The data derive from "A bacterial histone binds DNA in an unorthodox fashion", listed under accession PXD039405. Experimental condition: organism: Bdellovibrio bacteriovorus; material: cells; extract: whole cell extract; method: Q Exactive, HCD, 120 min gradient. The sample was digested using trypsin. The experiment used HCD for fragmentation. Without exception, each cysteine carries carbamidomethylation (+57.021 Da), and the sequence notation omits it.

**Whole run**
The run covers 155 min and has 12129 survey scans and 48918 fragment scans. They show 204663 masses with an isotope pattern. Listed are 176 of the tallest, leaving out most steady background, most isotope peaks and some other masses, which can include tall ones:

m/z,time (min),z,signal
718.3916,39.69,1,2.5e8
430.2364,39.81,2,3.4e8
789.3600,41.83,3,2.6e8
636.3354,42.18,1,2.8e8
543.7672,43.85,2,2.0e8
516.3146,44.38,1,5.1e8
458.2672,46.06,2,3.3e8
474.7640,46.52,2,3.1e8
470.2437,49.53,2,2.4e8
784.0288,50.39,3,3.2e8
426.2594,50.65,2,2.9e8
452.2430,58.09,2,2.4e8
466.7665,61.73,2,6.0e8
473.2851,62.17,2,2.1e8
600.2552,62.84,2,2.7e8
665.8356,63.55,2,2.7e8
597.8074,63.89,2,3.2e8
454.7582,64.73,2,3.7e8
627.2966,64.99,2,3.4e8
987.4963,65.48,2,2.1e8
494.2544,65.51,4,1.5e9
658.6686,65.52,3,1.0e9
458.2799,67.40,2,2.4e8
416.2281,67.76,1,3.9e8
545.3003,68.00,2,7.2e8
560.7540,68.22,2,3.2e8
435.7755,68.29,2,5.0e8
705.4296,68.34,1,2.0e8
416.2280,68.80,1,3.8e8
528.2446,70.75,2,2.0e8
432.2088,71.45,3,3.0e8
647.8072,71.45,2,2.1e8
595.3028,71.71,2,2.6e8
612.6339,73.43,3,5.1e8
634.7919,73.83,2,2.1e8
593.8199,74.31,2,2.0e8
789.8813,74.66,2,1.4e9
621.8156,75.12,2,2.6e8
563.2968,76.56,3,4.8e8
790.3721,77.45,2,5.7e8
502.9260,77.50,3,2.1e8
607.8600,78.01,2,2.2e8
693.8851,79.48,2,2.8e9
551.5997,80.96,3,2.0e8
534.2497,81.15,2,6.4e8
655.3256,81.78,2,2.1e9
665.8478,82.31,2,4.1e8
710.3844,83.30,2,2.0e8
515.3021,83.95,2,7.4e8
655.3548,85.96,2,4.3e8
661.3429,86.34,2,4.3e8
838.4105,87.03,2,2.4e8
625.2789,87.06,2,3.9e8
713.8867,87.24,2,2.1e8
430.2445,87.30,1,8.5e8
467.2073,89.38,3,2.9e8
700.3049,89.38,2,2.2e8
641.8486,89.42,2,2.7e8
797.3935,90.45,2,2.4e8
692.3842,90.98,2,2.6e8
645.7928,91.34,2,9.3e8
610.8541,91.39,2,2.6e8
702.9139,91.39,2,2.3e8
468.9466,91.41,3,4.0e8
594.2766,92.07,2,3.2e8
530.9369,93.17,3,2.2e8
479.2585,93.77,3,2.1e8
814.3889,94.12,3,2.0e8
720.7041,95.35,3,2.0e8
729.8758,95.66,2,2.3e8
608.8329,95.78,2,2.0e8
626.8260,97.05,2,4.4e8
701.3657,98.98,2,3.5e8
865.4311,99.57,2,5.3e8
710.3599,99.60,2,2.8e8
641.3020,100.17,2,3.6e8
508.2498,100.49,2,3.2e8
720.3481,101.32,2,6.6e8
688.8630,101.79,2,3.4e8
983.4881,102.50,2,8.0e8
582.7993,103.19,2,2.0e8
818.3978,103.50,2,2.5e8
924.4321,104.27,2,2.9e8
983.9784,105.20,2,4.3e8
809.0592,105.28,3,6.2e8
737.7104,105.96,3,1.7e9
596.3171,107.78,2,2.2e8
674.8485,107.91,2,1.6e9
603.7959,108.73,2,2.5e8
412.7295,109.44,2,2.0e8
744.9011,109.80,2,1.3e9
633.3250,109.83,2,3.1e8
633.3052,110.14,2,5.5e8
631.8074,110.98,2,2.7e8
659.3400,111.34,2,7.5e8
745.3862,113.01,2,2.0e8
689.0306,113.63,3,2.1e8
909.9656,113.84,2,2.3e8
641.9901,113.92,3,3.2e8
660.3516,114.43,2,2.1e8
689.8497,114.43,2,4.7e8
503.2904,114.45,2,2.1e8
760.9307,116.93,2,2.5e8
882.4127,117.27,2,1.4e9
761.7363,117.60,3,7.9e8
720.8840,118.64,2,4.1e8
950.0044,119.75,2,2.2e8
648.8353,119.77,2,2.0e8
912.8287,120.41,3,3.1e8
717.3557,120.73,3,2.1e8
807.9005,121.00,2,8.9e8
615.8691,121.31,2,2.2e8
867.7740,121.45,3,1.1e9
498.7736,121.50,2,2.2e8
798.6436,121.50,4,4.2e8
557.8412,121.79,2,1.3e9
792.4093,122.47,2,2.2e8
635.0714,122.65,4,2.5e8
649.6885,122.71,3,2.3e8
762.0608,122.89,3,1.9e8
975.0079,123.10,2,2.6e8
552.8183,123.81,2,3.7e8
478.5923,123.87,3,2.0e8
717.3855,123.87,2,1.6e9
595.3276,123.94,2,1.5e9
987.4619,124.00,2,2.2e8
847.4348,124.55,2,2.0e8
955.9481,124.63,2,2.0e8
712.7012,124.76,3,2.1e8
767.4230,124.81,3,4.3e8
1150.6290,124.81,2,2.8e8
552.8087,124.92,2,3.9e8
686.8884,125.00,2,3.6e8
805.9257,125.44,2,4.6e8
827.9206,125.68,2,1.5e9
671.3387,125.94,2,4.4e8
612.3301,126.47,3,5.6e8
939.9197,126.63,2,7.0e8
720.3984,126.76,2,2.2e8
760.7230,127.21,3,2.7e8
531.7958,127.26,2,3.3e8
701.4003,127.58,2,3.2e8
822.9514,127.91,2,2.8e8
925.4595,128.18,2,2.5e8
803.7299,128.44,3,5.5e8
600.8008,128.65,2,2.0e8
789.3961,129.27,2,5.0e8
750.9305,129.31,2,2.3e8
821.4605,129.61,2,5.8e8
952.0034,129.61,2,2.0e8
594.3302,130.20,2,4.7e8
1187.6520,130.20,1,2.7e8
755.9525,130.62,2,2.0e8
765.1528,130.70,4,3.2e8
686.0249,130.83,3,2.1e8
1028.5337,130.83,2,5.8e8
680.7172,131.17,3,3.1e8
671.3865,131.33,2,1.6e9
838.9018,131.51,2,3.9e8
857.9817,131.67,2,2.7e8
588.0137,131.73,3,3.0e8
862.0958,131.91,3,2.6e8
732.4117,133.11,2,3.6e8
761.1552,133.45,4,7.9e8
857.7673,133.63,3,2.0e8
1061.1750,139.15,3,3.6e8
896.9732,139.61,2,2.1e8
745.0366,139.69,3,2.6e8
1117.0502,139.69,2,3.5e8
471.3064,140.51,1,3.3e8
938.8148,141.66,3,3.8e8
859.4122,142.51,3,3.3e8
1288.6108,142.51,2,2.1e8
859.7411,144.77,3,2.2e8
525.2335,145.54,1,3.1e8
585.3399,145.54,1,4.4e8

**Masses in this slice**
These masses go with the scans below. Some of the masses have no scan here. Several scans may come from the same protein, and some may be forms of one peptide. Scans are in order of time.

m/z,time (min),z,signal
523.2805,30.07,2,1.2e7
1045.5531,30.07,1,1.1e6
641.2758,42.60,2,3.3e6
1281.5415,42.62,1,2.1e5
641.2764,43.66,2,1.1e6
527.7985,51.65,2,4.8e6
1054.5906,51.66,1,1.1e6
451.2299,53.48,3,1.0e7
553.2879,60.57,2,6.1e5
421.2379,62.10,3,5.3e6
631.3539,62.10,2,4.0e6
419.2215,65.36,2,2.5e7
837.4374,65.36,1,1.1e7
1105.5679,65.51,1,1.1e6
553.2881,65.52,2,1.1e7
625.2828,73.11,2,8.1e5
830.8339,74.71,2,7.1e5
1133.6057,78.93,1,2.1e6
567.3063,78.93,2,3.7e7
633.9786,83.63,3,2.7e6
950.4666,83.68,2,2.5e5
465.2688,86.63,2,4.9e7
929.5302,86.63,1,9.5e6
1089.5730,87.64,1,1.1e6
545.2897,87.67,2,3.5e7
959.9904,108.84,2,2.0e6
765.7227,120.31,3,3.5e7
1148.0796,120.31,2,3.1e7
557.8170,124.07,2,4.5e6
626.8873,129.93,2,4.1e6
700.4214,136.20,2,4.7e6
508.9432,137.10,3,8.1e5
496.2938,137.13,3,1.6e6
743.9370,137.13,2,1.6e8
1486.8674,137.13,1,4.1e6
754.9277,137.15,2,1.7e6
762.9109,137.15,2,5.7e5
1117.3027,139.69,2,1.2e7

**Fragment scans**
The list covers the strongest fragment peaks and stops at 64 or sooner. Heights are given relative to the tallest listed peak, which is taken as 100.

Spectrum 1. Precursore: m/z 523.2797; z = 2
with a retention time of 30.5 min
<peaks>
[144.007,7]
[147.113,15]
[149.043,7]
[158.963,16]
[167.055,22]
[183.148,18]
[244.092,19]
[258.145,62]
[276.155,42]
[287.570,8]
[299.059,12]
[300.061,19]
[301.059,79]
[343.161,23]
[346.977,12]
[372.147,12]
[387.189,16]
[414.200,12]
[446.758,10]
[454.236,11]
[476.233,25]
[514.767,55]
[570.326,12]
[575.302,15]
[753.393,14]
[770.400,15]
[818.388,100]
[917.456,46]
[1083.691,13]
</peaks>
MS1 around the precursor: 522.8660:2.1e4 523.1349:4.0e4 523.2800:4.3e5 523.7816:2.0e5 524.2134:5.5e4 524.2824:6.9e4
Assignments:
m/z 147.113: y1+
m/z 276.155: y2+
m/z 476.233: y4+
m/z 575.302: y5+
m/z 818.388: y7+
m/z 917.456: y8+
m/z 570.326: b5+
m/z 770.400: b7+
m/z 258.145: y2-H2O+
m/z 387.189: y3-H2O+
m/z 514.767: prec-NH3++
m/z 244.092: int(DQ)
m/z 343.161: int(VDQ)
m/z 414.200: int(DQVA)
Peptide call: KVDQVAEEK
Estimated confidence: near certain, 99%
Source protein: Ribosome-recycling factor (frr, P61302)

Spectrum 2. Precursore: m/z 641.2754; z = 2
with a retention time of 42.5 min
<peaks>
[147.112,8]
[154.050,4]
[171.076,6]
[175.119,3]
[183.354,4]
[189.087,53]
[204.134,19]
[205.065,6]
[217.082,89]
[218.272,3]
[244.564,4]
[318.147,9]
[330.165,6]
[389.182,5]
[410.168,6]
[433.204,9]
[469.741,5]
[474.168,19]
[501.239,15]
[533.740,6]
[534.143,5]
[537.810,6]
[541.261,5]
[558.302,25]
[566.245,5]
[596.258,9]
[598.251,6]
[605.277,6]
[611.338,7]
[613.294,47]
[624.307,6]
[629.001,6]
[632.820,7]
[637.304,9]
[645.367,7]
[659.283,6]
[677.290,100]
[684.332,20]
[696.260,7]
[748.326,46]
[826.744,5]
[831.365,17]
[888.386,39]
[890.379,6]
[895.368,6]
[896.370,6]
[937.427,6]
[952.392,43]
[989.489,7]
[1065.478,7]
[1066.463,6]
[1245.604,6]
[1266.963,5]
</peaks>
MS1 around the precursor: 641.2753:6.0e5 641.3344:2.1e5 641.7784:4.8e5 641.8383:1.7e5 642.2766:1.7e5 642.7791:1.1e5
Assignments:
m/z 147.112: y1+
m/z 204.134: y2+
m/z 433.204: y4+
m/z 677.290: y6+
m/z 748.326: y7+
m/z 895.368: y8+
m/z 952.392: y9+
m/z 1065.478: y10+
m/z 217.082: b2+
m/z 330.165: b3+
m/z 613.294: y6-CH4SO+
m/z 659.283: y6-H2O+
m/z 684.332: y7-CH4SO+
m/z 831.365: y8-CH4SO+
m/z 888.386: y9-CH4SO+
m/z 541.261: b6-CH4SO+
m/z 189.087: a2+
m/z 205.065: int(GM(+15.99))
m/z 318.147: int(LGM(+15.99))
m/z 389.182: int(LGM(+15.99)A)
m/z 474.168: int(PM(+15.99)ND)
m/z 896.370: y8+ M+1
Peptide call: SELGM(+15.99)APM(+15.99)NDGK
Estimated confidence: near certain, 99%
Source protein: Ribosome-recycling factor (frr, P61302)

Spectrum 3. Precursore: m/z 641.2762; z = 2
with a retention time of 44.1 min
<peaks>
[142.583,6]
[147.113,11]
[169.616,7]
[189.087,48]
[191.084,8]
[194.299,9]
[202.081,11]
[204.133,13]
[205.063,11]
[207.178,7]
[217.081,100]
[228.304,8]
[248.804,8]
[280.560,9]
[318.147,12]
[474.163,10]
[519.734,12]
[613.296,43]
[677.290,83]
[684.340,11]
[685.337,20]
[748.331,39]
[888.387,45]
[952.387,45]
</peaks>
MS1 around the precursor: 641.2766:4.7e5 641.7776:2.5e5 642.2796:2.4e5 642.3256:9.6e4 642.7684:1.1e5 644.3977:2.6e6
Same precursor as scan 2, but 2 min later. Recurring here: that scan's b2+, y1+, y2+, y6+, y7+ and y9+.
Assignments:
m/z 147.113: y1+
m/z 204.133: y2+
m/z 677.290: y6+
m/z 748.331: y7+
m/z 952.387: y9+
m/z 217.081: b2+
m/z 613.296: y6-CH4SO+
m/z 888.387: y9-CH4SO+
m/z 189.087: a2+
m/z 205.063: int(GM(+15.99))
m/z 318.147: int(LGM(+15.99))
m/z 474.163: int(PM(+15.99)ND)
Peptide call: SELGM(+15.99)APM(+15.99)NDGK
Estimated confidence: near certain, 99%
Source protein: Ribosome-recycling factor (frr, P61302)

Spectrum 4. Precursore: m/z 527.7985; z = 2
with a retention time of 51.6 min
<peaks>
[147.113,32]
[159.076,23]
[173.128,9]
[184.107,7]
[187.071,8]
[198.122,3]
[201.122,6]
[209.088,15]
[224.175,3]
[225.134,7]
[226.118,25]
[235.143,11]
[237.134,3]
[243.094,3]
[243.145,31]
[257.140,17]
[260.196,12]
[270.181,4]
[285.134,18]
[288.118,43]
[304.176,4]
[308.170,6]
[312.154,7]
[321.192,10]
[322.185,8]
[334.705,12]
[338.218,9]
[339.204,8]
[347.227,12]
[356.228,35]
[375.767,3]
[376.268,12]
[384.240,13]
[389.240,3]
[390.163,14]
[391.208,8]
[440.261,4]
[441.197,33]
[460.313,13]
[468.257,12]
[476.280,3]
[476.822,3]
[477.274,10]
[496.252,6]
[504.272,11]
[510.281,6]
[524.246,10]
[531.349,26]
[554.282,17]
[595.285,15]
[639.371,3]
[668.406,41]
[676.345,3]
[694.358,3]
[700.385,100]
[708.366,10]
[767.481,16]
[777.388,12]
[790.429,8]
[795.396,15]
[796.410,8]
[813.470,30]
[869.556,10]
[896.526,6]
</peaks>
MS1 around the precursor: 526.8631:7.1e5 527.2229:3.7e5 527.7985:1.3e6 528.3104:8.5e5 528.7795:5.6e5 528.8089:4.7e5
Assignments:
m/z 147.113: y1+
m/z 260.196: y2+
m/z 347.227: y3+
m/z 460.313: y4+
m/z 531.349: y5+
m/z 668.406: y6+
m/z 334.705: y6++
m/z 767.481: y7+
m/z 384.240: y7++
m/z 896.526: y8+
m/z 477.274: y9++
m/z 159.076: b2+
m/z 288.118: b3+
m/z 524.246: b5+
m/z 595.285: b6+
m/z 708.366: b7+
m/z 795.396: b8+
m/z 777.388: b8-H2O+
m/z 496.252: a5+
m/z 308.170: int(VHA)
m/z 322.185: int(HAL)
Peptide call: TGEVHALSIK
Estimated confidence: near certain, 99%
Source protein: BolA family transcriptional regulator (Bd2886, Q6MJ96)

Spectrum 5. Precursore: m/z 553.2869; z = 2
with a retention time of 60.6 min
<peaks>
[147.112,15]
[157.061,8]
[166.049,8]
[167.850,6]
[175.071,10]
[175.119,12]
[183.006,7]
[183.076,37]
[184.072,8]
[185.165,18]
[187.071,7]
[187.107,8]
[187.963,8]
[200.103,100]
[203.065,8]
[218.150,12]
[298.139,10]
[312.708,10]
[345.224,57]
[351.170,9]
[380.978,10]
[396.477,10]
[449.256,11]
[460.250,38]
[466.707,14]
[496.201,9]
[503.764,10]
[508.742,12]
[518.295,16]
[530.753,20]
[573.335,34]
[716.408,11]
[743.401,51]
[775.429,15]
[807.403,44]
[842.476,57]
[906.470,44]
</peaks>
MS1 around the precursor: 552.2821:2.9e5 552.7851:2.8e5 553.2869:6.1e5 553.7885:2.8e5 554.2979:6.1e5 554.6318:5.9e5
Assignments:
m/z 175.119: y1+
m/z 345.224: y3+
m/z 460.250: y4+
m/z 573.335: y5+
m/z 807.403: y7+
m/z 906.470: y8+
m/z 200.103: b2+
m/z 743.401: y7-CH4SO+
m/z 842.476: y8-CH4SO+
m/z 183.076: b2-NH3+
m/z 187.107: int(VS)
Peptide call: AQVSM(+15.99)LDGIR
Estimated confidence: near certain, 99%
Source protein: Ribosome-recycling factor (frr, P61302)

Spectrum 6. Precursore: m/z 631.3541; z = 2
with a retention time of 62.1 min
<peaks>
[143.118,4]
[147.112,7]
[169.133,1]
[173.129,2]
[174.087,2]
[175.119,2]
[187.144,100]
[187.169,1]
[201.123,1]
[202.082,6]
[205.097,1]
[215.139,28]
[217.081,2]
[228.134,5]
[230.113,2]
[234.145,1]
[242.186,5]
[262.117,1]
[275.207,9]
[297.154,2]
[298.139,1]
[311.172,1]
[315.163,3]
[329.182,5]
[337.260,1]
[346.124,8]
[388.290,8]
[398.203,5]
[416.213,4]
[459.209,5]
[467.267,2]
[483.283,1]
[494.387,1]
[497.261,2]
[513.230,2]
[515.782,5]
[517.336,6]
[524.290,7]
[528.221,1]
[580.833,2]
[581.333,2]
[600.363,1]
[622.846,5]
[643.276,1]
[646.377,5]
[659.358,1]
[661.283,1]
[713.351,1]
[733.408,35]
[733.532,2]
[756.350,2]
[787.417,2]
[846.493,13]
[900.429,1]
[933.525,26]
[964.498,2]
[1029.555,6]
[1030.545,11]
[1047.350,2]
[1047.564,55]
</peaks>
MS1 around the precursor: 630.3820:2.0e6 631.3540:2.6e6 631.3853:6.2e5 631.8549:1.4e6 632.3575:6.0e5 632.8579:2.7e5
Assignments:
m/z 147.112: y1+
m/z 275.207: y2+
m/z 388.290: y3+
m/z 517.336: y4+
m/z 646.377: y5+
m/z 733.408: y6+
m/z 846.493: y7+
m/z 933.525: y8+
m/z 467.267: y8++
m/z 1047.564: y9+
m/z 524.290: y9++
m/z 580.833: y10++
m/z 215.139: b2+
m/z 329.182: b3+
m/z 416.213: b4+
m/z 1029.555: y9-H2O+
m/z 1030.545: y9-NH3+
m/z 515.782: y9-NH3++
m/z 311.172: b3-H2O+
m/z 398.203: b4-H2O+
m/z 187.144: a2+
m/z 622.846: prec-NH3++
m/z 173.129: int(SL-CO)
m/z 174.087: int(NS-CO)
m/z 201.123: int(SL)
m/z 202.082: int(NS)
m/z 217.081: int(SE)
m/z 228.134: int(LN)
m/z 242.186: int(LK)
m/z 297.154: int(LNS-H2O)
m/z 315.163: int(LNS)
m/z 346.124: int(SEE)
m/z 459.209: int(LSEE)
m/z 581.333: y10++ M+1
Peptide call: TLNSLSEELKK
Estimated confidence: near certain, 99%
Source protein: Ribosome-recycling factor (frr, P61302)

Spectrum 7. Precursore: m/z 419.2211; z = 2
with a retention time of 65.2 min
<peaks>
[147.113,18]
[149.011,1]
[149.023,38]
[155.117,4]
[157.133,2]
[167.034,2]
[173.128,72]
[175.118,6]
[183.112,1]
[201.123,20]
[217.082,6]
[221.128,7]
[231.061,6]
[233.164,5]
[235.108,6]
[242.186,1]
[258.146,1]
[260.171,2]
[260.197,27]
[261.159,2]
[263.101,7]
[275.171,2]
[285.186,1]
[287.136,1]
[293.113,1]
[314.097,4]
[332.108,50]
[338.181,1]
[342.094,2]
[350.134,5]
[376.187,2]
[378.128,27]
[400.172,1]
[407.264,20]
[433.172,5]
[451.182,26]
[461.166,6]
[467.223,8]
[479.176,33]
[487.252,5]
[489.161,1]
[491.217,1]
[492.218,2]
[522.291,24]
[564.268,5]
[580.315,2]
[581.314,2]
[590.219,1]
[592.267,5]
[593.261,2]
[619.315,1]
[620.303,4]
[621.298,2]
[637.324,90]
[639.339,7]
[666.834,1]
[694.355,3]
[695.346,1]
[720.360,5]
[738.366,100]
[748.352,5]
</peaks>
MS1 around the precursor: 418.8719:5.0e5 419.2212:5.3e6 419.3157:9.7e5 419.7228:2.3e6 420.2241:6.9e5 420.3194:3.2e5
Assignments:
m/z 147.113: y1+
m/z 260.197: y2+
m/z 407.264: y3+
m/z 522.291: y4+
m/z 637.324: y5+
m/z 738.366: y6+
m/z 201.123: b2+
m/z 242.186: y2-H2O+
m/z 720.360: y6-H2O+
m/z 183.112: b2-H2O+
m/z 173.128: a2+
m/z 217.082: int(TD)
m/z 231.061: int(DD)
m/z 233.164: int(FI-CO)
m/z 235.108: int(DF-CO)
m/z 261.159: int(FI)
m/z 263.101: int(DF)
m/z 314.097: int(TDD-H2O)
m/z 332.108: int(TDD)
m/z 376.187: int(DFI)
m/z 378.128: int(DDF)
m/z 479.176: int(TDDF)
Peptide call: VTDDFIK
Estimated confidence: near certain, 99%
Source protein: Ribosome-recycling factor (frr, P61302)

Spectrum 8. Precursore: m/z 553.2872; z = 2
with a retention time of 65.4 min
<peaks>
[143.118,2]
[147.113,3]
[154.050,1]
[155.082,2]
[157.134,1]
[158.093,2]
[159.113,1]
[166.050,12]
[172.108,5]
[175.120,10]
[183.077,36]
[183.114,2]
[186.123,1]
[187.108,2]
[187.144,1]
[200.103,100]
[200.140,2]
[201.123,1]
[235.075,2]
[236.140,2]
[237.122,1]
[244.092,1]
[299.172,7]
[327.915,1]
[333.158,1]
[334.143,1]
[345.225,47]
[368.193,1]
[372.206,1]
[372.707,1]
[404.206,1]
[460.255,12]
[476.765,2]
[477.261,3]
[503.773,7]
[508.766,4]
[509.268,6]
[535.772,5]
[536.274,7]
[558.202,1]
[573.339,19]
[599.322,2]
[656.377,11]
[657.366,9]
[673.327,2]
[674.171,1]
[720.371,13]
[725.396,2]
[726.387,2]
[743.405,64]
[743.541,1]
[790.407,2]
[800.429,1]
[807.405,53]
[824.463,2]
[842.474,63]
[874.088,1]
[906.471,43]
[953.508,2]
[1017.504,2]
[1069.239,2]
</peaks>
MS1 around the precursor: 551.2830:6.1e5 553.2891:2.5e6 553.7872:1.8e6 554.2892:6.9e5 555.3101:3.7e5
Same precursor as scan 5, but 5 min later. The peaks in common include scan 5's b2+, y1+, y3+, y4+, y5+, y7+ and y8+.
Assignments:
m/z 175.120: y1+
m/z 345.225: y3+
m/z 460.255: y4+
m/z 573.339: y5+
m/z 720.371: y6+
m/z 807.405: y7+
m/z 404.206: y7++
m/z 906.471: y8+
m/z 200.103: b2+
m/z 299.172: b3+
m/z 158.093: y1-NH3+
m/z 656.377: y6-CH4SO+
m/z 743.405: y7-CH4SO+
m/z 372.206: y7-CH4SO++
m/z 842.474: y8-CH4SO+
m/z 1017.504: y9-NH3+
m/z 508.766: y9-H2O++
m/z 183.077: b2-NH3+
m/z 368.193: b4-H2O+
m/z 172.108: a2+
m/z 159.113: int(VS-CO)
m/z 187.108: int(VS)
m/z 235.075: int(SM(+15.99))
m/z 334.143: int(VSM(+15.99))
Peptide call: AQVSM(+15.99)LDGIR
Estimated confidence: near certain, 99%
Source protein: Ribosome-recycling factor (frr, P61302)

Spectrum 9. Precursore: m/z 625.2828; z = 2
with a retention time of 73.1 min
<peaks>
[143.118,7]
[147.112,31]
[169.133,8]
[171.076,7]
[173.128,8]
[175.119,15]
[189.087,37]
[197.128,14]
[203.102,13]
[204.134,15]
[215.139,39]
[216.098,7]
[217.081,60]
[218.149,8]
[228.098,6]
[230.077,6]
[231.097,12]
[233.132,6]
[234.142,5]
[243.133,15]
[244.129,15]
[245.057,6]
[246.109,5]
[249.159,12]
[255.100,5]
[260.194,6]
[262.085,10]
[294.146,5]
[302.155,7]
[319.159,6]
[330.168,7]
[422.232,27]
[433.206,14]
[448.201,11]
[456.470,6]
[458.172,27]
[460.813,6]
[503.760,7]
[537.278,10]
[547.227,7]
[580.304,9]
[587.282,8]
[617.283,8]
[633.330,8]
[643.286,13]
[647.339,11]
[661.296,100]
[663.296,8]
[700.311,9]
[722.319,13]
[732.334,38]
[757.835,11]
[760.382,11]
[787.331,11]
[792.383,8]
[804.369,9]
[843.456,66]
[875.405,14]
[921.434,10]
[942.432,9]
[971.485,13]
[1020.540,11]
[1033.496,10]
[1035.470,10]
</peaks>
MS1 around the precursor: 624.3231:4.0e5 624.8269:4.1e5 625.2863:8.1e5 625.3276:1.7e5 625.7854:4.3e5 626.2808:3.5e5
Against scan 2, the neutral mass is about 31.99 Da lighter. Recurring here: scan 2's b2+, b3+, y1+, y2+ and y4+.
Assignments:
m/z 147.112: y1+
m/z 204.134: y2+
m/z 319.159: y3+
m/z 433.206: y4+
m/z 661.296: y6+
m/z 732.334: y7+
m/z 217.081: b2+
m/z 330.168: b3+
m/z 643.286: y6-H2O+
m/z 189.087: a2+
m/z 302.155: int(LGM)
m/z 458.172: int(PMND)
Peptide call: SELGMAPMNDGK
Estimated confidence: near certain, 99%
Source protein: Ribosome-recycling factor (frr, P61302)

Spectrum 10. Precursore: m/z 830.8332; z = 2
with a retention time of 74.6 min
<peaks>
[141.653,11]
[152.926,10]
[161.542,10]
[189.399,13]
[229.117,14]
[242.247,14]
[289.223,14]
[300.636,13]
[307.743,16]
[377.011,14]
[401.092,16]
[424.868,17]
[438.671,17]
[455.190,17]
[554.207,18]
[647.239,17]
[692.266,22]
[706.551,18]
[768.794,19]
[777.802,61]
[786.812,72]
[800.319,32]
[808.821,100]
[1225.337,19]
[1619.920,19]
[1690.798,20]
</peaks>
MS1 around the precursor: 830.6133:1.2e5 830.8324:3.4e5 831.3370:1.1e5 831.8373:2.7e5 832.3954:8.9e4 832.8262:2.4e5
Assignments: nothing assigned
Peptide call: no confident match

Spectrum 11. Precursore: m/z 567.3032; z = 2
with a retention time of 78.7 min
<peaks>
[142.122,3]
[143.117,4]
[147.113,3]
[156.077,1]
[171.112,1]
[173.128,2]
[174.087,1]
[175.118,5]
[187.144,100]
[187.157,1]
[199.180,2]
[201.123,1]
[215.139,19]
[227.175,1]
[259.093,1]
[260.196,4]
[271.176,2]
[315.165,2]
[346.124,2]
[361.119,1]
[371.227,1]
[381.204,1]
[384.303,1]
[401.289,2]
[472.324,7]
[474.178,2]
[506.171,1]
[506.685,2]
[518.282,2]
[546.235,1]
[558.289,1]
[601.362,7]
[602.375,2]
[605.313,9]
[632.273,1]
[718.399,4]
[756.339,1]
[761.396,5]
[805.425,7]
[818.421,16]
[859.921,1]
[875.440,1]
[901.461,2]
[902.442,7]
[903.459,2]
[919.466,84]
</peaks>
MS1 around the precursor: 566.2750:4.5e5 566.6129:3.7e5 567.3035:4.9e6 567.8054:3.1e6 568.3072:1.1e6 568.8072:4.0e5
Compared with scan 6, the neutral mass is about 128.10 Da lighter. Recurring here: that scan's b2+ and y1+. Shifted by that mass: scan 6's y3+ to 260.196 (y2+ here), y5+ to 518.282 (y4+ here), y6+ to 605.313 (y5+ here), y7+ to 718.399 (y6+ here), y8+ to 805.425 (y7+ here).
Assignments:
m/z 147.113: y1+
m/z 260.196: y2+
m/z 518.282: y4+
m/z 605.313: y5+
m/z 718.399: y6+
m/z 805.425: y7+
m/z 919.466: y8+
m/z 215.139: b2+
m/z 371.227: y3-H2O+
m/z 901.461: y8-H2O+
m/z 902.442: y8-NH3+
m/z 187.144: a2+
m/z 173.128: int(SL-CO)
m/z 201.123: int(SL)
m/z 259.093: int(EE)
m/z 315.165: int(LNS)
m/z 346.124: int(SEE)
Peptide call: TLNSLSEELK
Estimated confidence: very likely, 90%
Source protein: Ribosome-recycling factor (frr, P61302)
Likely co-fragmented peptide: TITGCEALLR, charge 2, m/z 567.30; its peaks: y1+ 175.118, y3+ 401.289, y4+ 472.324, y5+ 601.362, y6+ 761.396, y7+ 818.421

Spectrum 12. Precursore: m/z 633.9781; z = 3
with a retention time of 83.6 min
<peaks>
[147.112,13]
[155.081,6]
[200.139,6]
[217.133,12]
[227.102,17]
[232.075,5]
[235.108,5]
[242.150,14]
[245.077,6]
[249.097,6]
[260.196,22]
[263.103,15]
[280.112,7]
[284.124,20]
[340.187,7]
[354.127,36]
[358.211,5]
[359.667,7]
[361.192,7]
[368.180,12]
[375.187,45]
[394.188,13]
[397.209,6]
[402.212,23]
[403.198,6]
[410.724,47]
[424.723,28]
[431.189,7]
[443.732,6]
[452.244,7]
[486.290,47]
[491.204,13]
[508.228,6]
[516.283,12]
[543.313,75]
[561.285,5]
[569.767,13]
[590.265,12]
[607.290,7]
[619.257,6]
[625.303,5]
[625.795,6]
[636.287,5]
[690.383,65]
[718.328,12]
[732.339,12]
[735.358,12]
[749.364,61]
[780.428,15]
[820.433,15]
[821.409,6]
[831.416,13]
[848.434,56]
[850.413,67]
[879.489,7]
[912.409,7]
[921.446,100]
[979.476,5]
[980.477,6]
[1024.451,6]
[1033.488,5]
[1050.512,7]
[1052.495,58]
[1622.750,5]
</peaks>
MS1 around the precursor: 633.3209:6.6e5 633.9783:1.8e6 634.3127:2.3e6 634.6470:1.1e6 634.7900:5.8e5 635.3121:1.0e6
Assignments:
m/z 147.112: y1+
m/z 260.196: y2+
m/z 486.290: y4+
m/z 543.313: y5+
m/z 690.383: y6+
m/z 850.413: y7+
m/z 921.446: y8+
m/z 1052.495: y9+
m/z 242.150: b2+
m/z 749.364: b6+
m/z 375.187: b6++
m/z 848.434: b7+
m/z 424.723: b7++
m/z 979.476: b8+
m/z 1050.512: b9+
m/z 732.339: b6-NH3+
m/z 831.416: b7-NH3+
m/z 1033.488: b9-NH3+
m/z 155.081: int(GP)
m/z 227.102: int(PE)
m/z 232.075: int(AC)
m/z 284.124: int(GPE)
m/z 340.187: int(PEL)
m/z 397.209: int(GPEL)
m/z 431.189: int(FGPE)
m/z 508.228: int(QHQN)
m/z 980.477: b8+ M+1
Peptide call: IQQHQNVMACFGPELK
Estimated confidence: near certain, 99%
Source protein: BolA family transcriptional regulator (Bd2886, Q6MJ96)

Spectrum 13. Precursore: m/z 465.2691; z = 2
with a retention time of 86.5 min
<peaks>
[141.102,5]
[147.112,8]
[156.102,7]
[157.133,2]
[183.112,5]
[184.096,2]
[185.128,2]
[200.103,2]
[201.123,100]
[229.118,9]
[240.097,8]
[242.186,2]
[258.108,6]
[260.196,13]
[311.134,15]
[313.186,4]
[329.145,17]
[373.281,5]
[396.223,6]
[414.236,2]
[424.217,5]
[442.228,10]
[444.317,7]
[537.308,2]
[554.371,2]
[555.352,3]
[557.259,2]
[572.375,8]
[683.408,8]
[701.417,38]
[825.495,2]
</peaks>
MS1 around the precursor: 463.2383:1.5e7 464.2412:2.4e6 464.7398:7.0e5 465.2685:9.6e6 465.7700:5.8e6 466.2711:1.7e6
Assignments:
m/z 147.112: y1+
m/z 260.196: y2+
m/z 373.281: y3+
m/z 444.317: y4+
m/z 572.375: y5+
m/z 701.417: y6+
m/z 229.118: b2+
m/z 557.259: b5+
m/z 242.186: y2-H2O+
m/z 555.352: y5-NH3+
m/z 683.408: y6-H2O+
m/z 201.123: a2+
m/z 157.133: int(AI-CO)
m/z 185.128: int(AI)
m/z 200.103: int(QA)
m/z 240.097: int(EQ-H2O)
m/z 258.108: int(EQ)
m/z 311.134: int(EQA-H2O)
m/z 313.186: int(QAI)
m/z 329.145: int(EQA)
m/z 442.228: int(IEQA)
Peptide call: DIEQAIIK
Estimated confidence: near certain, 99%
Source protein: Ribosome-recycling factor (frr, P61302)

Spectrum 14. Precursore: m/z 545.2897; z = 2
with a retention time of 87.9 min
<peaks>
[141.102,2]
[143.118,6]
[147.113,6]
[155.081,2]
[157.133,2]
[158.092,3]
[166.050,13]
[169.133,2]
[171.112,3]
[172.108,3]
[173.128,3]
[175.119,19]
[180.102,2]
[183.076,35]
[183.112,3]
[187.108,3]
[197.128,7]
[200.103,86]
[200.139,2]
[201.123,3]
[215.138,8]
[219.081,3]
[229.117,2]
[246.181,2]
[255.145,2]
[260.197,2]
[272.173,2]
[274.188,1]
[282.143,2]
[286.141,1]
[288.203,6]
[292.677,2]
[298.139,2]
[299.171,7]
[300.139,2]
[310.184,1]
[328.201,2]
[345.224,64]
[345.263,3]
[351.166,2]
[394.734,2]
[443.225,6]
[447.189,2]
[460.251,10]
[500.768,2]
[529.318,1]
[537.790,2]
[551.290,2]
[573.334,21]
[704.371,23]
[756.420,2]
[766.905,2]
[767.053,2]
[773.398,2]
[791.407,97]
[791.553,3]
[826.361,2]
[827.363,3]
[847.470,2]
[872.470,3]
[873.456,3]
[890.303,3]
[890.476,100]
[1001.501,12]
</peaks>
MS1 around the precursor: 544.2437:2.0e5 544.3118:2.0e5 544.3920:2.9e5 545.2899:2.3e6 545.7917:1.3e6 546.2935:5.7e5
Relative to scan 5, the neutral mass is about 15.99 Da lighter. The peaks in common include scan 5's b2+, y1+, y3+, y4+ and y5+. Shifted by that mass: that scan's y7+ to 791.407, y8+ to 890.476.
Assignments:
m/z 175.119: y1+
m/z 288.203: y2+
m/z 345.224: y3+
m/z 460.251: y4+
m/z 573.334: y5+
m/z 704.371: y6+
m/z 791.407: y7+
m/z 890.476: y8+
m/z 200.103: b2+
m/z 299.171: b3+
m/z 158.092: y1-NH3+
m/z 328.201: y3-NH3+
m/z 443.225: y4-NH3+
m/z 773.398: y7-H2O+
m/z 872.470: y8-H2O+
m/z 873.456: y8-NH3+
m/z 1001.501: y9-NH3+
m/z 500.768: y9-H2O++
m/z 183.076: b2-NH3+
m/z 282.143: b3-NH3+
m/z 172.108: a2+
m/z 143.118: int(GI-CO)
m/z 171.112: int(GI)
m/z 187.108: int(VS)
m/z 201.123: int(LD-CO)
m/z 219.081: int(SM)
m/z 229.117: int(LD)
m/z 286.141: int(LDG)
m/z 447.189: int(SMLD)
Peptide call: AQVSMLDGIR
Estimated confidence: near certain, 99%
Source protein: Ribosome-recycling factor (frr, P61302)

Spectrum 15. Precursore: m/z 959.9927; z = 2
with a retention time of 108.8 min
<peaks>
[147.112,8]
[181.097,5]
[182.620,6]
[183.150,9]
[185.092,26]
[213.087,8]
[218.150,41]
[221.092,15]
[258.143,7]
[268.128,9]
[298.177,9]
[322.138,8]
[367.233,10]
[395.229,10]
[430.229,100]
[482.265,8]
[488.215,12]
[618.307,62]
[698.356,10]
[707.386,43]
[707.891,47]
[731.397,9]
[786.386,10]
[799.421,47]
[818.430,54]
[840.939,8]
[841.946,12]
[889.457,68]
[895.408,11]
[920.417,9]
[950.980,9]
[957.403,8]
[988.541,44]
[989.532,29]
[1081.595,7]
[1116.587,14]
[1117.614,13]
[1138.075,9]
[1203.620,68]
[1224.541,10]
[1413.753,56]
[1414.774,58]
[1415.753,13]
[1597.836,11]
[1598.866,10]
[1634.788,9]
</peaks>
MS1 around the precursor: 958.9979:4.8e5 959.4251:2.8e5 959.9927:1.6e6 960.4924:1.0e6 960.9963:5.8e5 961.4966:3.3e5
Assignments:
m/z 147.112: y1+
m/z 218.150: y2+
m/z 430.229: y4+
m/z 618.307: y6+
m/z 731.397: y7+
m/z 818.430: y8+
m/z 889.457: y9+
m/z 988.541: y10+
m/z 1116.587: y11+
m/z 1203.620: y12+
m/z 1413.753: y14+
m/z 707.386: y14++
m/z 1597.836: y16+
m/z 799.421: y16++
m/z 221.092: b2+
m/z 322.138: b3+
m/z 840.939: y17-H2O++
m/z 488.215: b5-H2O+
m/z 698.356: b7-H2O+
m/z 950.980: prec-H2O++
m/z 185.092: int(PS)
m/z 213.087: int(PD)
m/z 258.143: int(VAS)
m/z 298.177: int(SPL)
m/z 395.229: int(PSPL)
m/z 707.891: y14++ M+1
Peptide call: YGTPSPLSQVASISTPDAK
Estimated confidence: near certain, 99%
Source protein: Ribosome-recycling factor (frr, P61302)

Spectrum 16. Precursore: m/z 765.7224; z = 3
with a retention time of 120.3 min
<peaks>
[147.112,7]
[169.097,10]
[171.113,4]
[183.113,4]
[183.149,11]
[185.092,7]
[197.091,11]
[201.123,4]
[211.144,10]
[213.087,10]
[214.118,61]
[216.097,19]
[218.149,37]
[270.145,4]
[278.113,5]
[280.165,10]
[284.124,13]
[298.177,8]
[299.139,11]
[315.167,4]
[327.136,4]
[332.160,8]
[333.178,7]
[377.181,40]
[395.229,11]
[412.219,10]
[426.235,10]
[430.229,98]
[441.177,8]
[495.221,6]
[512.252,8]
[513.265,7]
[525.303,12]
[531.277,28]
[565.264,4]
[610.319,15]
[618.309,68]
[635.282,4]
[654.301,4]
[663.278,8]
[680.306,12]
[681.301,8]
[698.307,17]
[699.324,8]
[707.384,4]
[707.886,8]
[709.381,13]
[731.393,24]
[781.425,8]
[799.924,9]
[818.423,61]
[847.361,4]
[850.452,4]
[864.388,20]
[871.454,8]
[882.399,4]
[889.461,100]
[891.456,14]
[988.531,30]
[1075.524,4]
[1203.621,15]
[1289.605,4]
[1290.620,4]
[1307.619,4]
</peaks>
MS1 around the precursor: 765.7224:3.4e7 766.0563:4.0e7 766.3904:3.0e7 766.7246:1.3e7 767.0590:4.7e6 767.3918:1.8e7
Against scan 15, this peptide measures about 376.17 Da heavier. The peaks in common include that scan's y4+, y6+, y7+, y8+, y9+, y10+, y12+ and y14++.
Assignments:
m/z 147.112: y1+
m/z 218.149: y2+
m/z 333.178: y3+
m/z 430.229: y4+
m/z 531.277: y5+
m/z 618.309: y6+
m/z 731.393: y7+
m/z 818.423: y8+
m/z 889.461: y9+
m/z 988.531: y10+
m/z 1203.621: y12+
m/z 707.384: y14++
m/z 214.118: b2+
m/z 377.181: b3+
m/z 882.399: b8+
m/z 1307.619: b12+
m/z 201.123: y2-NH3+
m/z 315.167: y3-H2O+
m/z 412.219: y4-H2O+
m/z 513.265: y5-H2O+
m/z 871.454: y9-H2O+
m/z 197.091: b2-NH3+
m/z 680.306: b6-H2O+
m/z 864.388: b8-H2O+
m/z 1289.605: b12-H2O+
m/z 171.113: int(VA)
m/z 183.149: int(PL-CO)
m/z 185.092: int(PS)
m/z 211.144: int(PL)
m/z 213.087: int(PD)
m/z 216.097: int(SQ)
m/z 278.113: int(NY)
m/z 280.165: int(SPL-H2O)
m/z 284.124: int(PDA)
m/z 298.177: int(SPL)
m/z 299.139: int(YY-CO)
m/z 327.136: int(YY)
m/z 395.229: int(PSPL)
m/z 426.235: int(PLSQ)
m/z 441.177: int(NYY)
m/z 525.303: int(PLSQV)
m/z 610.319: int(PSPLSQ)
m/z 1290.620: b12-H2O+ M+1
Peptide call: VNYYGTPSPLSQVASISTPDAK
Estimated confidence: near certain, 99%
Source protein: Ribosome-recycling factor (frr, P61302)

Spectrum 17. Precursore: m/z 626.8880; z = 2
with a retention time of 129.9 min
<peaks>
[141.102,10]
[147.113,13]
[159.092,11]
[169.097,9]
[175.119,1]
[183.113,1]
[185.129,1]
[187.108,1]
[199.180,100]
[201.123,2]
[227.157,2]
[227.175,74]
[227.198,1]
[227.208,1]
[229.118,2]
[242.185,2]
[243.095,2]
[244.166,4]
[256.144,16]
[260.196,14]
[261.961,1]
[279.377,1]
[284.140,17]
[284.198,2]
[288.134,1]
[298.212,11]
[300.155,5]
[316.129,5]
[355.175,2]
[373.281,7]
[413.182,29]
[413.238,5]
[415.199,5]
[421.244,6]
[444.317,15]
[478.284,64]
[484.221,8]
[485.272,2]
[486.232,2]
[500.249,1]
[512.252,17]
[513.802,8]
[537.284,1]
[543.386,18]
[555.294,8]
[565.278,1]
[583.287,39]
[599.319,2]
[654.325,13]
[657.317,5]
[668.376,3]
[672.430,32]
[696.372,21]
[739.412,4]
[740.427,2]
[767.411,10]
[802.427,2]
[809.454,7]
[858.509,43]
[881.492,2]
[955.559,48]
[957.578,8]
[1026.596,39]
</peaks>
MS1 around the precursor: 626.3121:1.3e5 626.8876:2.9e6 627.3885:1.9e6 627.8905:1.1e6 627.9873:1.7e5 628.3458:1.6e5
Assignments:
m/z 147.113: y1+
m/z 260.196: y2+
m/z 373.281: y3+
m/z 444.317: y4+
m/z 543.386: y5+
m/z 672.430: y6+
m/z 858.509: y7+
m/z 955.559: y8+
m/z 478.284: y8++
m/z 1026.596: y9+
m/z 513.802: y9++
m/z 227.175: b2+
m/z 298.212: b3+
m/z 809.454: b7+
m/z 242.185: y2-H2O+
m/z 421.244: y7-NH3++
m/z 199.180: a2+
m/z 141.102: int(AP-CO)
m/z 169.097: int(AP)
m/z 185.129: int(IA)
m/z 201.123: int(EV-CO)
m/z 229.118: int(EV)
m/z 256.144: int(PW-CO)
m/z 284.140: int(PW)
m/z 284.198: int(VAI)
m/z 288.134: int(WE-CO)
m/z 300.155: int(EVA)
m/z 316.129: int(WE)
m/z 355.175: int(APW)
m/z 413.182: int(PWE)
m/z 413.238: int(EVAI)
m/z 415.199: int(WEV)
m/z 484.221: int(APWE)
m/z 486.232: int(WEVA)
m/z 512.252: int(PWEV)
m/z 583.287: int(PWEVA)
m/z 696.372: int(PWEVAI)
m/z 159.092: immonium W
Peptide call: LIAPWEVAILK
Estimated confidence: near certain, 99%
Source protein: Ribosome-recycling factor (frr, P61302)

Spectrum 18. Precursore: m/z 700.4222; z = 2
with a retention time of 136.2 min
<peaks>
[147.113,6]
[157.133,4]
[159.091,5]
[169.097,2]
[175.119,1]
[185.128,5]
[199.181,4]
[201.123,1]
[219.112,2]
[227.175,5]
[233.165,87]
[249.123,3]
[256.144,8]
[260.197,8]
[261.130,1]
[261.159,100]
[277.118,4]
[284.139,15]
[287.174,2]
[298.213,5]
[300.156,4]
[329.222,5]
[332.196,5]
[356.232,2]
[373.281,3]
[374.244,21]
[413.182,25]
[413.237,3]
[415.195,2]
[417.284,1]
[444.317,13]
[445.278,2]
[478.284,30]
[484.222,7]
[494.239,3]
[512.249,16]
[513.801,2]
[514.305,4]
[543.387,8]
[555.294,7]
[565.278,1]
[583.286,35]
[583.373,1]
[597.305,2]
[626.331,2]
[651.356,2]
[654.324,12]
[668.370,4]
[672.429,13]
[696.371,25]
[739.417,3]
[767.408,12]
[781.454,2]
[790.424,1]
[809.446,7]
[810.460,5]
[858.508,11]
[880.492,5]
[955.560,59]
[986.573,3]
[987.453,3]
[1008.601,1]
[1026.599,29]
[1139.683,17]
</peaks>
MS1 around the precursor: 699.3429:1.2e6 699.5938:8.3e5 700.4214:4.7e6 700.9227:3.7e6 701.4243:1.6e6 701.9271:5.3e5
Relative to scan 17, the neutral mass is about 147.07 Da heavier. Shared peaks include scan 17's y4+, y5+, y6+, y7+, y8+, y8++, y9+ and y9++. Shifted by that mass: that scan's b2+ to 374.244 (b3+ here), b3+ to 445.278 (b4+ here).
Assignments:
m/z 147.113: y1+
m/z 260.197: y2+
m/z 373.281: y3+
m/z 444.317: y4+
m/z 543.387: y5+
m/z 672.429: y6+
m/z 858.508: y7+
m/z 955.560: y8+
m/z 478.284: y8++
m/z 1026.599: y9+
m/z 513.801: y9++
m/z 1139.683: y10+
m/z 261.159: b2+
m/z 374.244: b3+
m/z 445.278: b4+
m/z 356.232: b3-H2O+
m/z 233.165: a2+
m/z 417.284: a4+
m/z 157.133: int(IA-CO)
m/z 169.097: int(AP)
m/z 185.128: int(IA)
m/z 199.181: int(LI-CO)
m/z 227.175: int(LI)
m/z 256.144: int(PW-CO)
m/z 284.139: int(PW)
m/z 298.213: int(LIA)
m/z 300.156: int(EVA)
m/z 413.182: int(PWE)
m/z 413.237: int(EVAI)
m/z 415.195: int(WEV)
m/z 484.222: int(APWE)
m/z 512.249: int(PWEV)
m/z 583.286: int(PWEVA)
m/z 696.371: int(PWEVAI)
m/z 159.091: immonium W
Peptide call: FLIAPWEVAILK
Estimated confidence: near certain, 99%
Source protein: Ribosome-recycling factor (frr, P61302)

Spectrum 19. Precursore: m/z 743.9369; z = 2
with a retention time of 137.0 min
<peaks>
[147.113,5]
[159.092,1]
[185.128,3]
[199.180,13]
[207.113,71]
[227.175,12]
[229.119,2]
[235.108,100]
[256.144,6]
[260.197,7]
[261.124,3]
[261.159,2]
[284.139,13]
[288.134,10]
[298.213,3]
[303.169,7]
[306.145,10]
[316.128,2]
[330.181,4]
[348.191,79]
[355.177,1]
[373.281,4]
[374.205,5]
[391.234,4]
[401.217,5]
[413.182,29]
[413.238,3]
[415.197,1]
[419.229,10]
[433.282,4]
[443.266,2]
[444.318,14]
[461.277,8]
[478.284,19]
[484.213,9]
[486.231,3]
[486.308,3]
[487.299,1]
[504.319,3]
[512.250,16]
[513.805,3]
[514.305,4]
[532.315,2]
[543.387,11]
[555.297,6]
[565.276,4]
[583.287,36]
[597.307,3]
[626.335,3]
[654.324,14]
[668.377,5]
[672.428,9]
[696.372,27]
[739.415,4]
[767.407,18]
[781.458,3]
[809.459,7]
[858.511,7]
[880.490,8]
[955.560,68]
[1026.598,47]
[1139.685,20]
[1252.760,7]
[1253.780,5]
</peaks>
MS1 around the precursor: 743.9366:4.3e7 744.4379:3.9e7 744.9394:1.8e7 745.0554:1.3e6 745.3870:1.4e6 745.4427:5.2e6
Against scan 18, the neutral mass is about 87.03 Da heavier. Recurring here: scan 18's y5+, y6+, y7+, y8+, y8++, y9+, y9++ and y10+. Shifted by that mass: that scan's b2+ to 348.191 (b3+ here), b3+ to 461.277 (b4+ here), b4+ to 532.315 (b5+ here).
Assignments:
m/z 147.113: y1+
m/z 260.197: y2+
m/z 373.281: y3+
m/z 444.318: y4+
m/z 543.387: y5+
m/z 672.428: y6+
m/z 858.511: y7+
m/z 955.560: y8+
m/z 478.284: y8++
m/z 1026.598: y9+
m/z 513.805: y9++
m/z 1139.685: y10+
m/z 1252.760: y11+
m/z 235.108: b2+
m/z 348.191: b3+
m/z 461.277: b4+
m/z 532.315: b5+
m/z 330.181: b3-H2O+
m/z 443.266: b4-H2O+
m/z 514.305: b5-H2O+
m/z 207.113: a2+
m/z 433.282: a4+
m/z 504.319: a5+
m/z 185.128: int(IA)
m/z 199.180: int(LI-CO)
m/z 227.175: int(LI)
m/z 229.119: int(EV)
m/z 256.144: int(PW-CO)
m/z 261.159: int(FL)
m/z 284.139: int(PW)
m/z 288.134: int(WE-CO)
m/z 298.213: int(LIA)
m/z 316.128: int(WE)
m/z 355.177: int(APW)
m/z 413.182: int(PWE)
m/z 413.238: int(EVAI)
m/z 415.197: int(WEV)
m/z 486.231: int(WEVA)
m/z 512.250: int(PWEV)
m/z 583.287: int(PWEVA)
m/z 696.372: int(PWEVAI)
m/z 159.092: immonium W
Peptide call: SFLIAPWEVAILK
Estimated confidence: near certain, 99%
Source protein: Ribosome-recycling factor (frr, P61302)

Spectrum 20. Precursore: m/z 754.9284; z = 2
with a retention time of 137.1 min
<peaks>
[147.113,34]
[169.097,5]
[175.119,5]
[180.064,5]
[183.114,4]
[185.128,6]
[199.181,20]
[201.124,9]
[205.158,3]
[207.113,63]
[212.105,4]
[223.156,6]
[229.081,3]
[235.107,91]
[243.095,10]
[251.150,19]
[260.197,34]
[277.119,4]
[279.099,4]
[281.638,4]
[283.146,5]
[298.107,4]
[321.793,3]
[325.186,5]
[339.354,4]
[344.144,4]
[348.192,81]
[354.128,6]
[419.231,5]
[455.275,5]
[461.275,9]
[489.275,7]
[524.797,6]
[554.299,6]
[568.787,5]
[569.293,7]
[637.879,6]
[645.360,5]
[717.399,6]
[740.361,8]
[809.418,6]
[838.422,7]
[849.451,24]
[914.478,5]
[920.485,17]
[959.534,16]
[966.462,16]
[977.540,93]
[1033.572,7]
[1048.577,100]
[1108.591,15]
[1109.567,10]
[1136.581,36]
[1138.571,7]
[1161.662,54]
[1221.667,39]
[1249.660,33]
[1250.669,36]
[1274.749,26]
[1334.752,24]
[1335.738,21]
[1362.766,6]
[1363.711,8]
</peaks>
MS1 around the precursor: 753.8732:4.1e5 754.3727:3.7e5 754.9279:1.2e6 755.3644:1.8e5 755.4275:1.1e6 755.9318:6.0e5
Compared with scan 19, the neutral mass is about 21.98 Da heavier. Recurring here: that scan's b2+, b3+, b4+, y1+ and y2+. Shifted by that mass, divided by the ion's charge: scan 19's y8+ to 977.540, y8++ to 489.275, y9+ to 1048.577, y9++ to 524.797, y10+ to 1161.662.
Assignments:
m/z 147.113: y1+
m/z 260.197: y2+
m/z 977.540: y8+
m/z 489.275: y8++
m/z 1048.577: y9+
m/z 524.797: y9++
m/z 1161.662: y10+
m/z 1274.749: y11+
m/z 637.879: y11++
m/z 235.107: b2+
m/z 348.192: b3+
m/z 461.275: b4+
m/z 966.462: b8+
m/z 1136.581: b10+
m/z 1249.660: b11+
m/z 959.534: y8-H2O+
m/z 207.113: a2+
m/z 1221.667: a11+
m/z 169.097: int(AP)
m/z 185.128: int(IA)
m/z 1250.669: b11+ M+1
Peptide call: SFLIAPWEVAILK plus a sodium ion in place of a proton (+21.982 Da), site not determined
Estimated confidence: very likely, 90%
Source protein: Ribosome-recycling factor (frr, P61302)

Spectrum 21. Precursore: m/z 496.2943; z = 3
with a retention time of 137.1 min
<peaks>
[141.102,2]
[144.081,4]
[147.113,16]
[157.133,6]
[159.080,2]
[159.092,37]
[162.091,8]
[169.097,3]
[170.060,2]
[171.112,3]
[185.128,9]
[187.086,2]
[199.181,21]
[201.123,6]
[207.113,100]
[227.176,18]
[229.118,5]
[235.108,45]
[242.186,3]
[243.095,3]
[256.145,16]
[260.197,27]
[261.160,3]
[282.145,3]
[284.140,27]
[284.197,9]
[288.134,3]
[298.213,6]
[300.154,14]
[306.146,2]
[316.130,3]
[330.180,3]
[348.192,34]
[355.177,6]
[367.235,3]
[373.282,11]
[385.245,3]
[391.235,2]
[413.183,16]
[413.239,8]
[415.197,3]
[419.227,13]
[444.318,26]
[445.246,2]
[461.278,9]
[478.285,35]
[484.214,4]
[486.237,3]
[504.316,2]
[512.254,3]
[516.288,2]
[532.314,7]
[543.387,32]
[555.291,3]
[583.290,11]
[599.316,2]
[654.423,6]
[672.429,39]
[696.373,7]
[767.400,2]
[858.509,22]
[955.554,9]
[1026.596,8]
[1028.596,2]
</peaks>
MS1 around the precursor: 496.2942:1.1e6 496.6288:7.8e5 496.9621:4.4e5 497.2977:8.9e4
Same neutral mass as scan 19, at another charge and at about the same time. The peaks in common include that scan's y3+, y4+, y5+, y6+, y7+, y8+, y8++ and y9+.
Assignments:
m/z 147.113: y1+
m/z 260.197: y2+
m/z 373.282: y3+
m/z 444.318: y4+
m/z 543.387: y5+
m/z 672.429: y6+
m/z 858.509: y7+
m/z 955.554: y8+
m/z 478.285: y8++
m/z 1026.596: y9+
m/z 235.108: b2+
m/z 348.192: b3+
m/z 461.278: b4+
m/z 532.314: b5+
m/z 242.186: y2-H2O+
m/z 654.423: y6-H2O+
m/z 330.180: b3-H2O+
m/z 207.113: a2+
m/z 504.316: a5+
m/z 141.102: int(AP-CO)
m/z 157.133: int(IA-CO)
m/z 169.097: int(AP)
m/z 171.112: int(VA)
m/z 185.128: int(IA)
m/z 199.181: int(LI-CO)
m/z 201.123: int(EV-CO)
m/z 227.176: int(LI)
m/z 229.118: int(EV)
m/z 256.145: int(PW-CO)
m/z 261.160: int(FL)
m/z 282.145: int(EVA-H2O)
m/z 284.140: int(PW)
m/z 284.197: int(VAI)
m/z 288.134: int(WE-CO)
m/z 298.213: int(LIA)
m/z 300.154: int(EVA)
m/z 316.130: int(WE)
m/z 355.177: int(APW)
m/z 413.183: int(PWE)
m/z 413.239: int(EVAI)
m/z 415.197: int(WEV)
m/z 486.237: int(WEVA)
m/z 512.254: int(PWEV)
m/z 583.290: int(PWEVA)
m/z 696.373: int(PWEVAI)
m/z 159.092: immonium W
Peptide call: SFLIAPWEVAILK
Estimated confidence: near certain, 99%
Source protein: Ribosome-recycling factor (frr, P61302)

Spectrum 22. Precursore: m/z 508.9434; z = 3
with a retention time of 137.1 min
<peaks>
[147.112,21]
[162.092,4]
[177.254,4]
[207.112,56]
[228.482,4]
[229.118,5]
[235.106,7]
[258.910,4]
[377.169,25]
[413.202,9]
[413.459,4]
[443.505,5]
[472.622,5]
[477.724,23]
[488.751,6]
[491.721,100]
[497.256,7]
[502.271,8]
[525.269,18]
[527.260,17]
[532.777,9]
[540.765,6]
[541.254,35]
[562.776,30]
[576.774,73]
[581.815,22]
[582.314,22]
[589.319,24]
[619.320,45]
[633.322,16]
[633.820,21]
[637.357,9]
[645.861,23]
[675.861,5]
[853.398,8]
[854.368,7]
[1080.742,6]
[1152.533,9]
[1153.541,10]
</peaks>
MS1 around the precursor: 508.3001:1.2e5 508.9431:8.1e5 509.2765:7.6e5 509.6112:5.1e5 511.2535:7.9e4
Compared with scan 21, this peptide measures about 37.95 Da heavier. The peaks in common include that scan's b2+ and y1+. Moved by the same mass, divided by the ion's charge: that scan's y8++ to 497.256.
Assignments:
m/z 147.112: y1+
m/z 497.256: y8++
m/z 532.777: y9++
m/z 589.319: y10++
m/z 645.861: y11++
m/z 235.106: b2+
m/z 1152.533: b10+
m/z 488.751: y8-NH3++
m/z 637.357: y11-NH3++
m/z 207.112: a2+
m/z 1153.541: b10+ M+1
Peptide call: SFLIAPWEVAILK plus a calcium ion in place of two protons (+37.947 Da), site not determined
Estimated confidence: very likely, 90%
Source protein: Ribosome-recycling factor (frr, P61302)

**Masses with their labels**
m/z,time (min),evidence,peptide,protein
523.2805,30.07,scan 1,KVDQVAEEK,frr
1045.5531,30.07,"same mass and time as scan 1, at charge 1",KVDQVAEEK,frr
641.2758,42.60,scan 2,SELGM(+15.99)APM(+15.99)NDGK,frr
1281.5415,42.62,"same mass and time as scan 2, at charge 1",SELGM(+15.99)APM(+15.99)NDGK,frr
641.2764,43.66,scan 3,SELGM(+15.99)APM(+15.99)NDGK,frr
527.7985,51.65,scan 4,TGEVHALSIK,BolA family transcriptional regulator (Q6MJ96)
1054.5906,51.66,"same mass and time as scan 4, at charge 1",TGEVHALSIK,BolA family transcriptional regulator (Q6MJ96)
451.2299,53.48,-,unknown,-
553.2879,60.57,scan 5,AQVSM(+15.99)LDGIR,frr
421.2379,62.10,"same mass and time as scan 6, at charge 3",TLNSLSEELKK,frr
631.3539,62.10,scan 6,TLNSLSEELKK,frr
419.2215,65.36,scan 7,VTDDFIK,frr
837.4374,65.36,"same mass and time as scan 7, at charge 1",VTDDFIK,frr
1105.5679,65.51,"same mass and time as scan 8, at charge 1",AQVSM(+15.99)LDGIR,frr
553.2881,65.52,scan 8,AQVSM(+15.99)LDGIR,frr
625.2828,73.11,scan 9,SELGMAPMNDGK,frr
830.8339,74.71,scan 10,unknown,-
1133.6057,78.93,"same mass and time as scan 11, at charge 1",TLNSLSEELK,frr
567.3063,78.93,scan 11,TLNSLSEELK,frr
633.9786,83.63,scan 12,IQQHQNVMACFGPELK,BolA family transcriptional regulator (Q6MJ96)
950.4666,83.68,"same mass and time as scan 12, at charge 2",IQQHQNVMACFGPELK,BolA family transcriptional regulator (Q6MJ96)
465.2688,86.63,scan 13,DIEQAIIK,frr
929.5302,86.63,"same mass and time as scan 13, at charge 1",DIEQAIIK,frr
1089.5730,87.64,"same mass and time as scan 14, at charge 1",AQVSMLDGIR,frr
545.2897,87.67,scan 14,AQVSMLDGIR,frr
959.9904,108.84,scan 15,YGTPSPLSQVASISTPDAK,frr
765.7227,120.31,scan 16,VNYYGTPSPLSQVASISTPDAK,frr
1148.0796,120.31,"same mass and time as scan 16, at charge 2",VNYYGTPSPLSQVASISTPDAK,frr
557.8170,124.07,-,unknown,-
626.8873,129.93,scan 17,LIAPWEVAILK,frr
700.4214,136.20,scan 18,FLIAPWEVAILK,frr
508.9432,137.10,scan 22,SFLIAPWEVAILK with a calcium ion in place of two protons (+37.947 Da); the site is not settled,frr
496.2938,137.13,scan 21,SFLIAPWEVAILK,frr
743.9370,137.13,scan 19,SFLIAPWEVAILK,frr
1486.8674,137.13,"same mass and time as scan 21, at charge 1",SFLIAPWEVAILK,frr
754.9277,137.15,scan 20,SFLIAPWEVAILK with a sodium ion in place of a proton (+21.982 Da) (unlocalised),frr
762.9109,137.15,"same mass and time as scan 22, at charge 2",SFLIAPWEVAILK with a calcium ion in place of two protons (+37.947 Da) (unlocalised),frr
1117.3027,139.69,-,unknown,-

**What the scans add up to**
- Scans 1, 2, 3, 5, 6, 7, 8, 9, 11, 13, 14, 15, 16, 17, 18, 19, 20, 21 and 22: 12 peptides of Ribosome-recycling factor (frr, P61302). These scans cover residues 17-27, 33-97 and 164-179 of its 186 residues.
- Scans 4 and 12: 2 peptides of BolA family transcriptional regulator (Bd2886, Q6MJ96). These scans cover residues 46-71 of its 76 residues.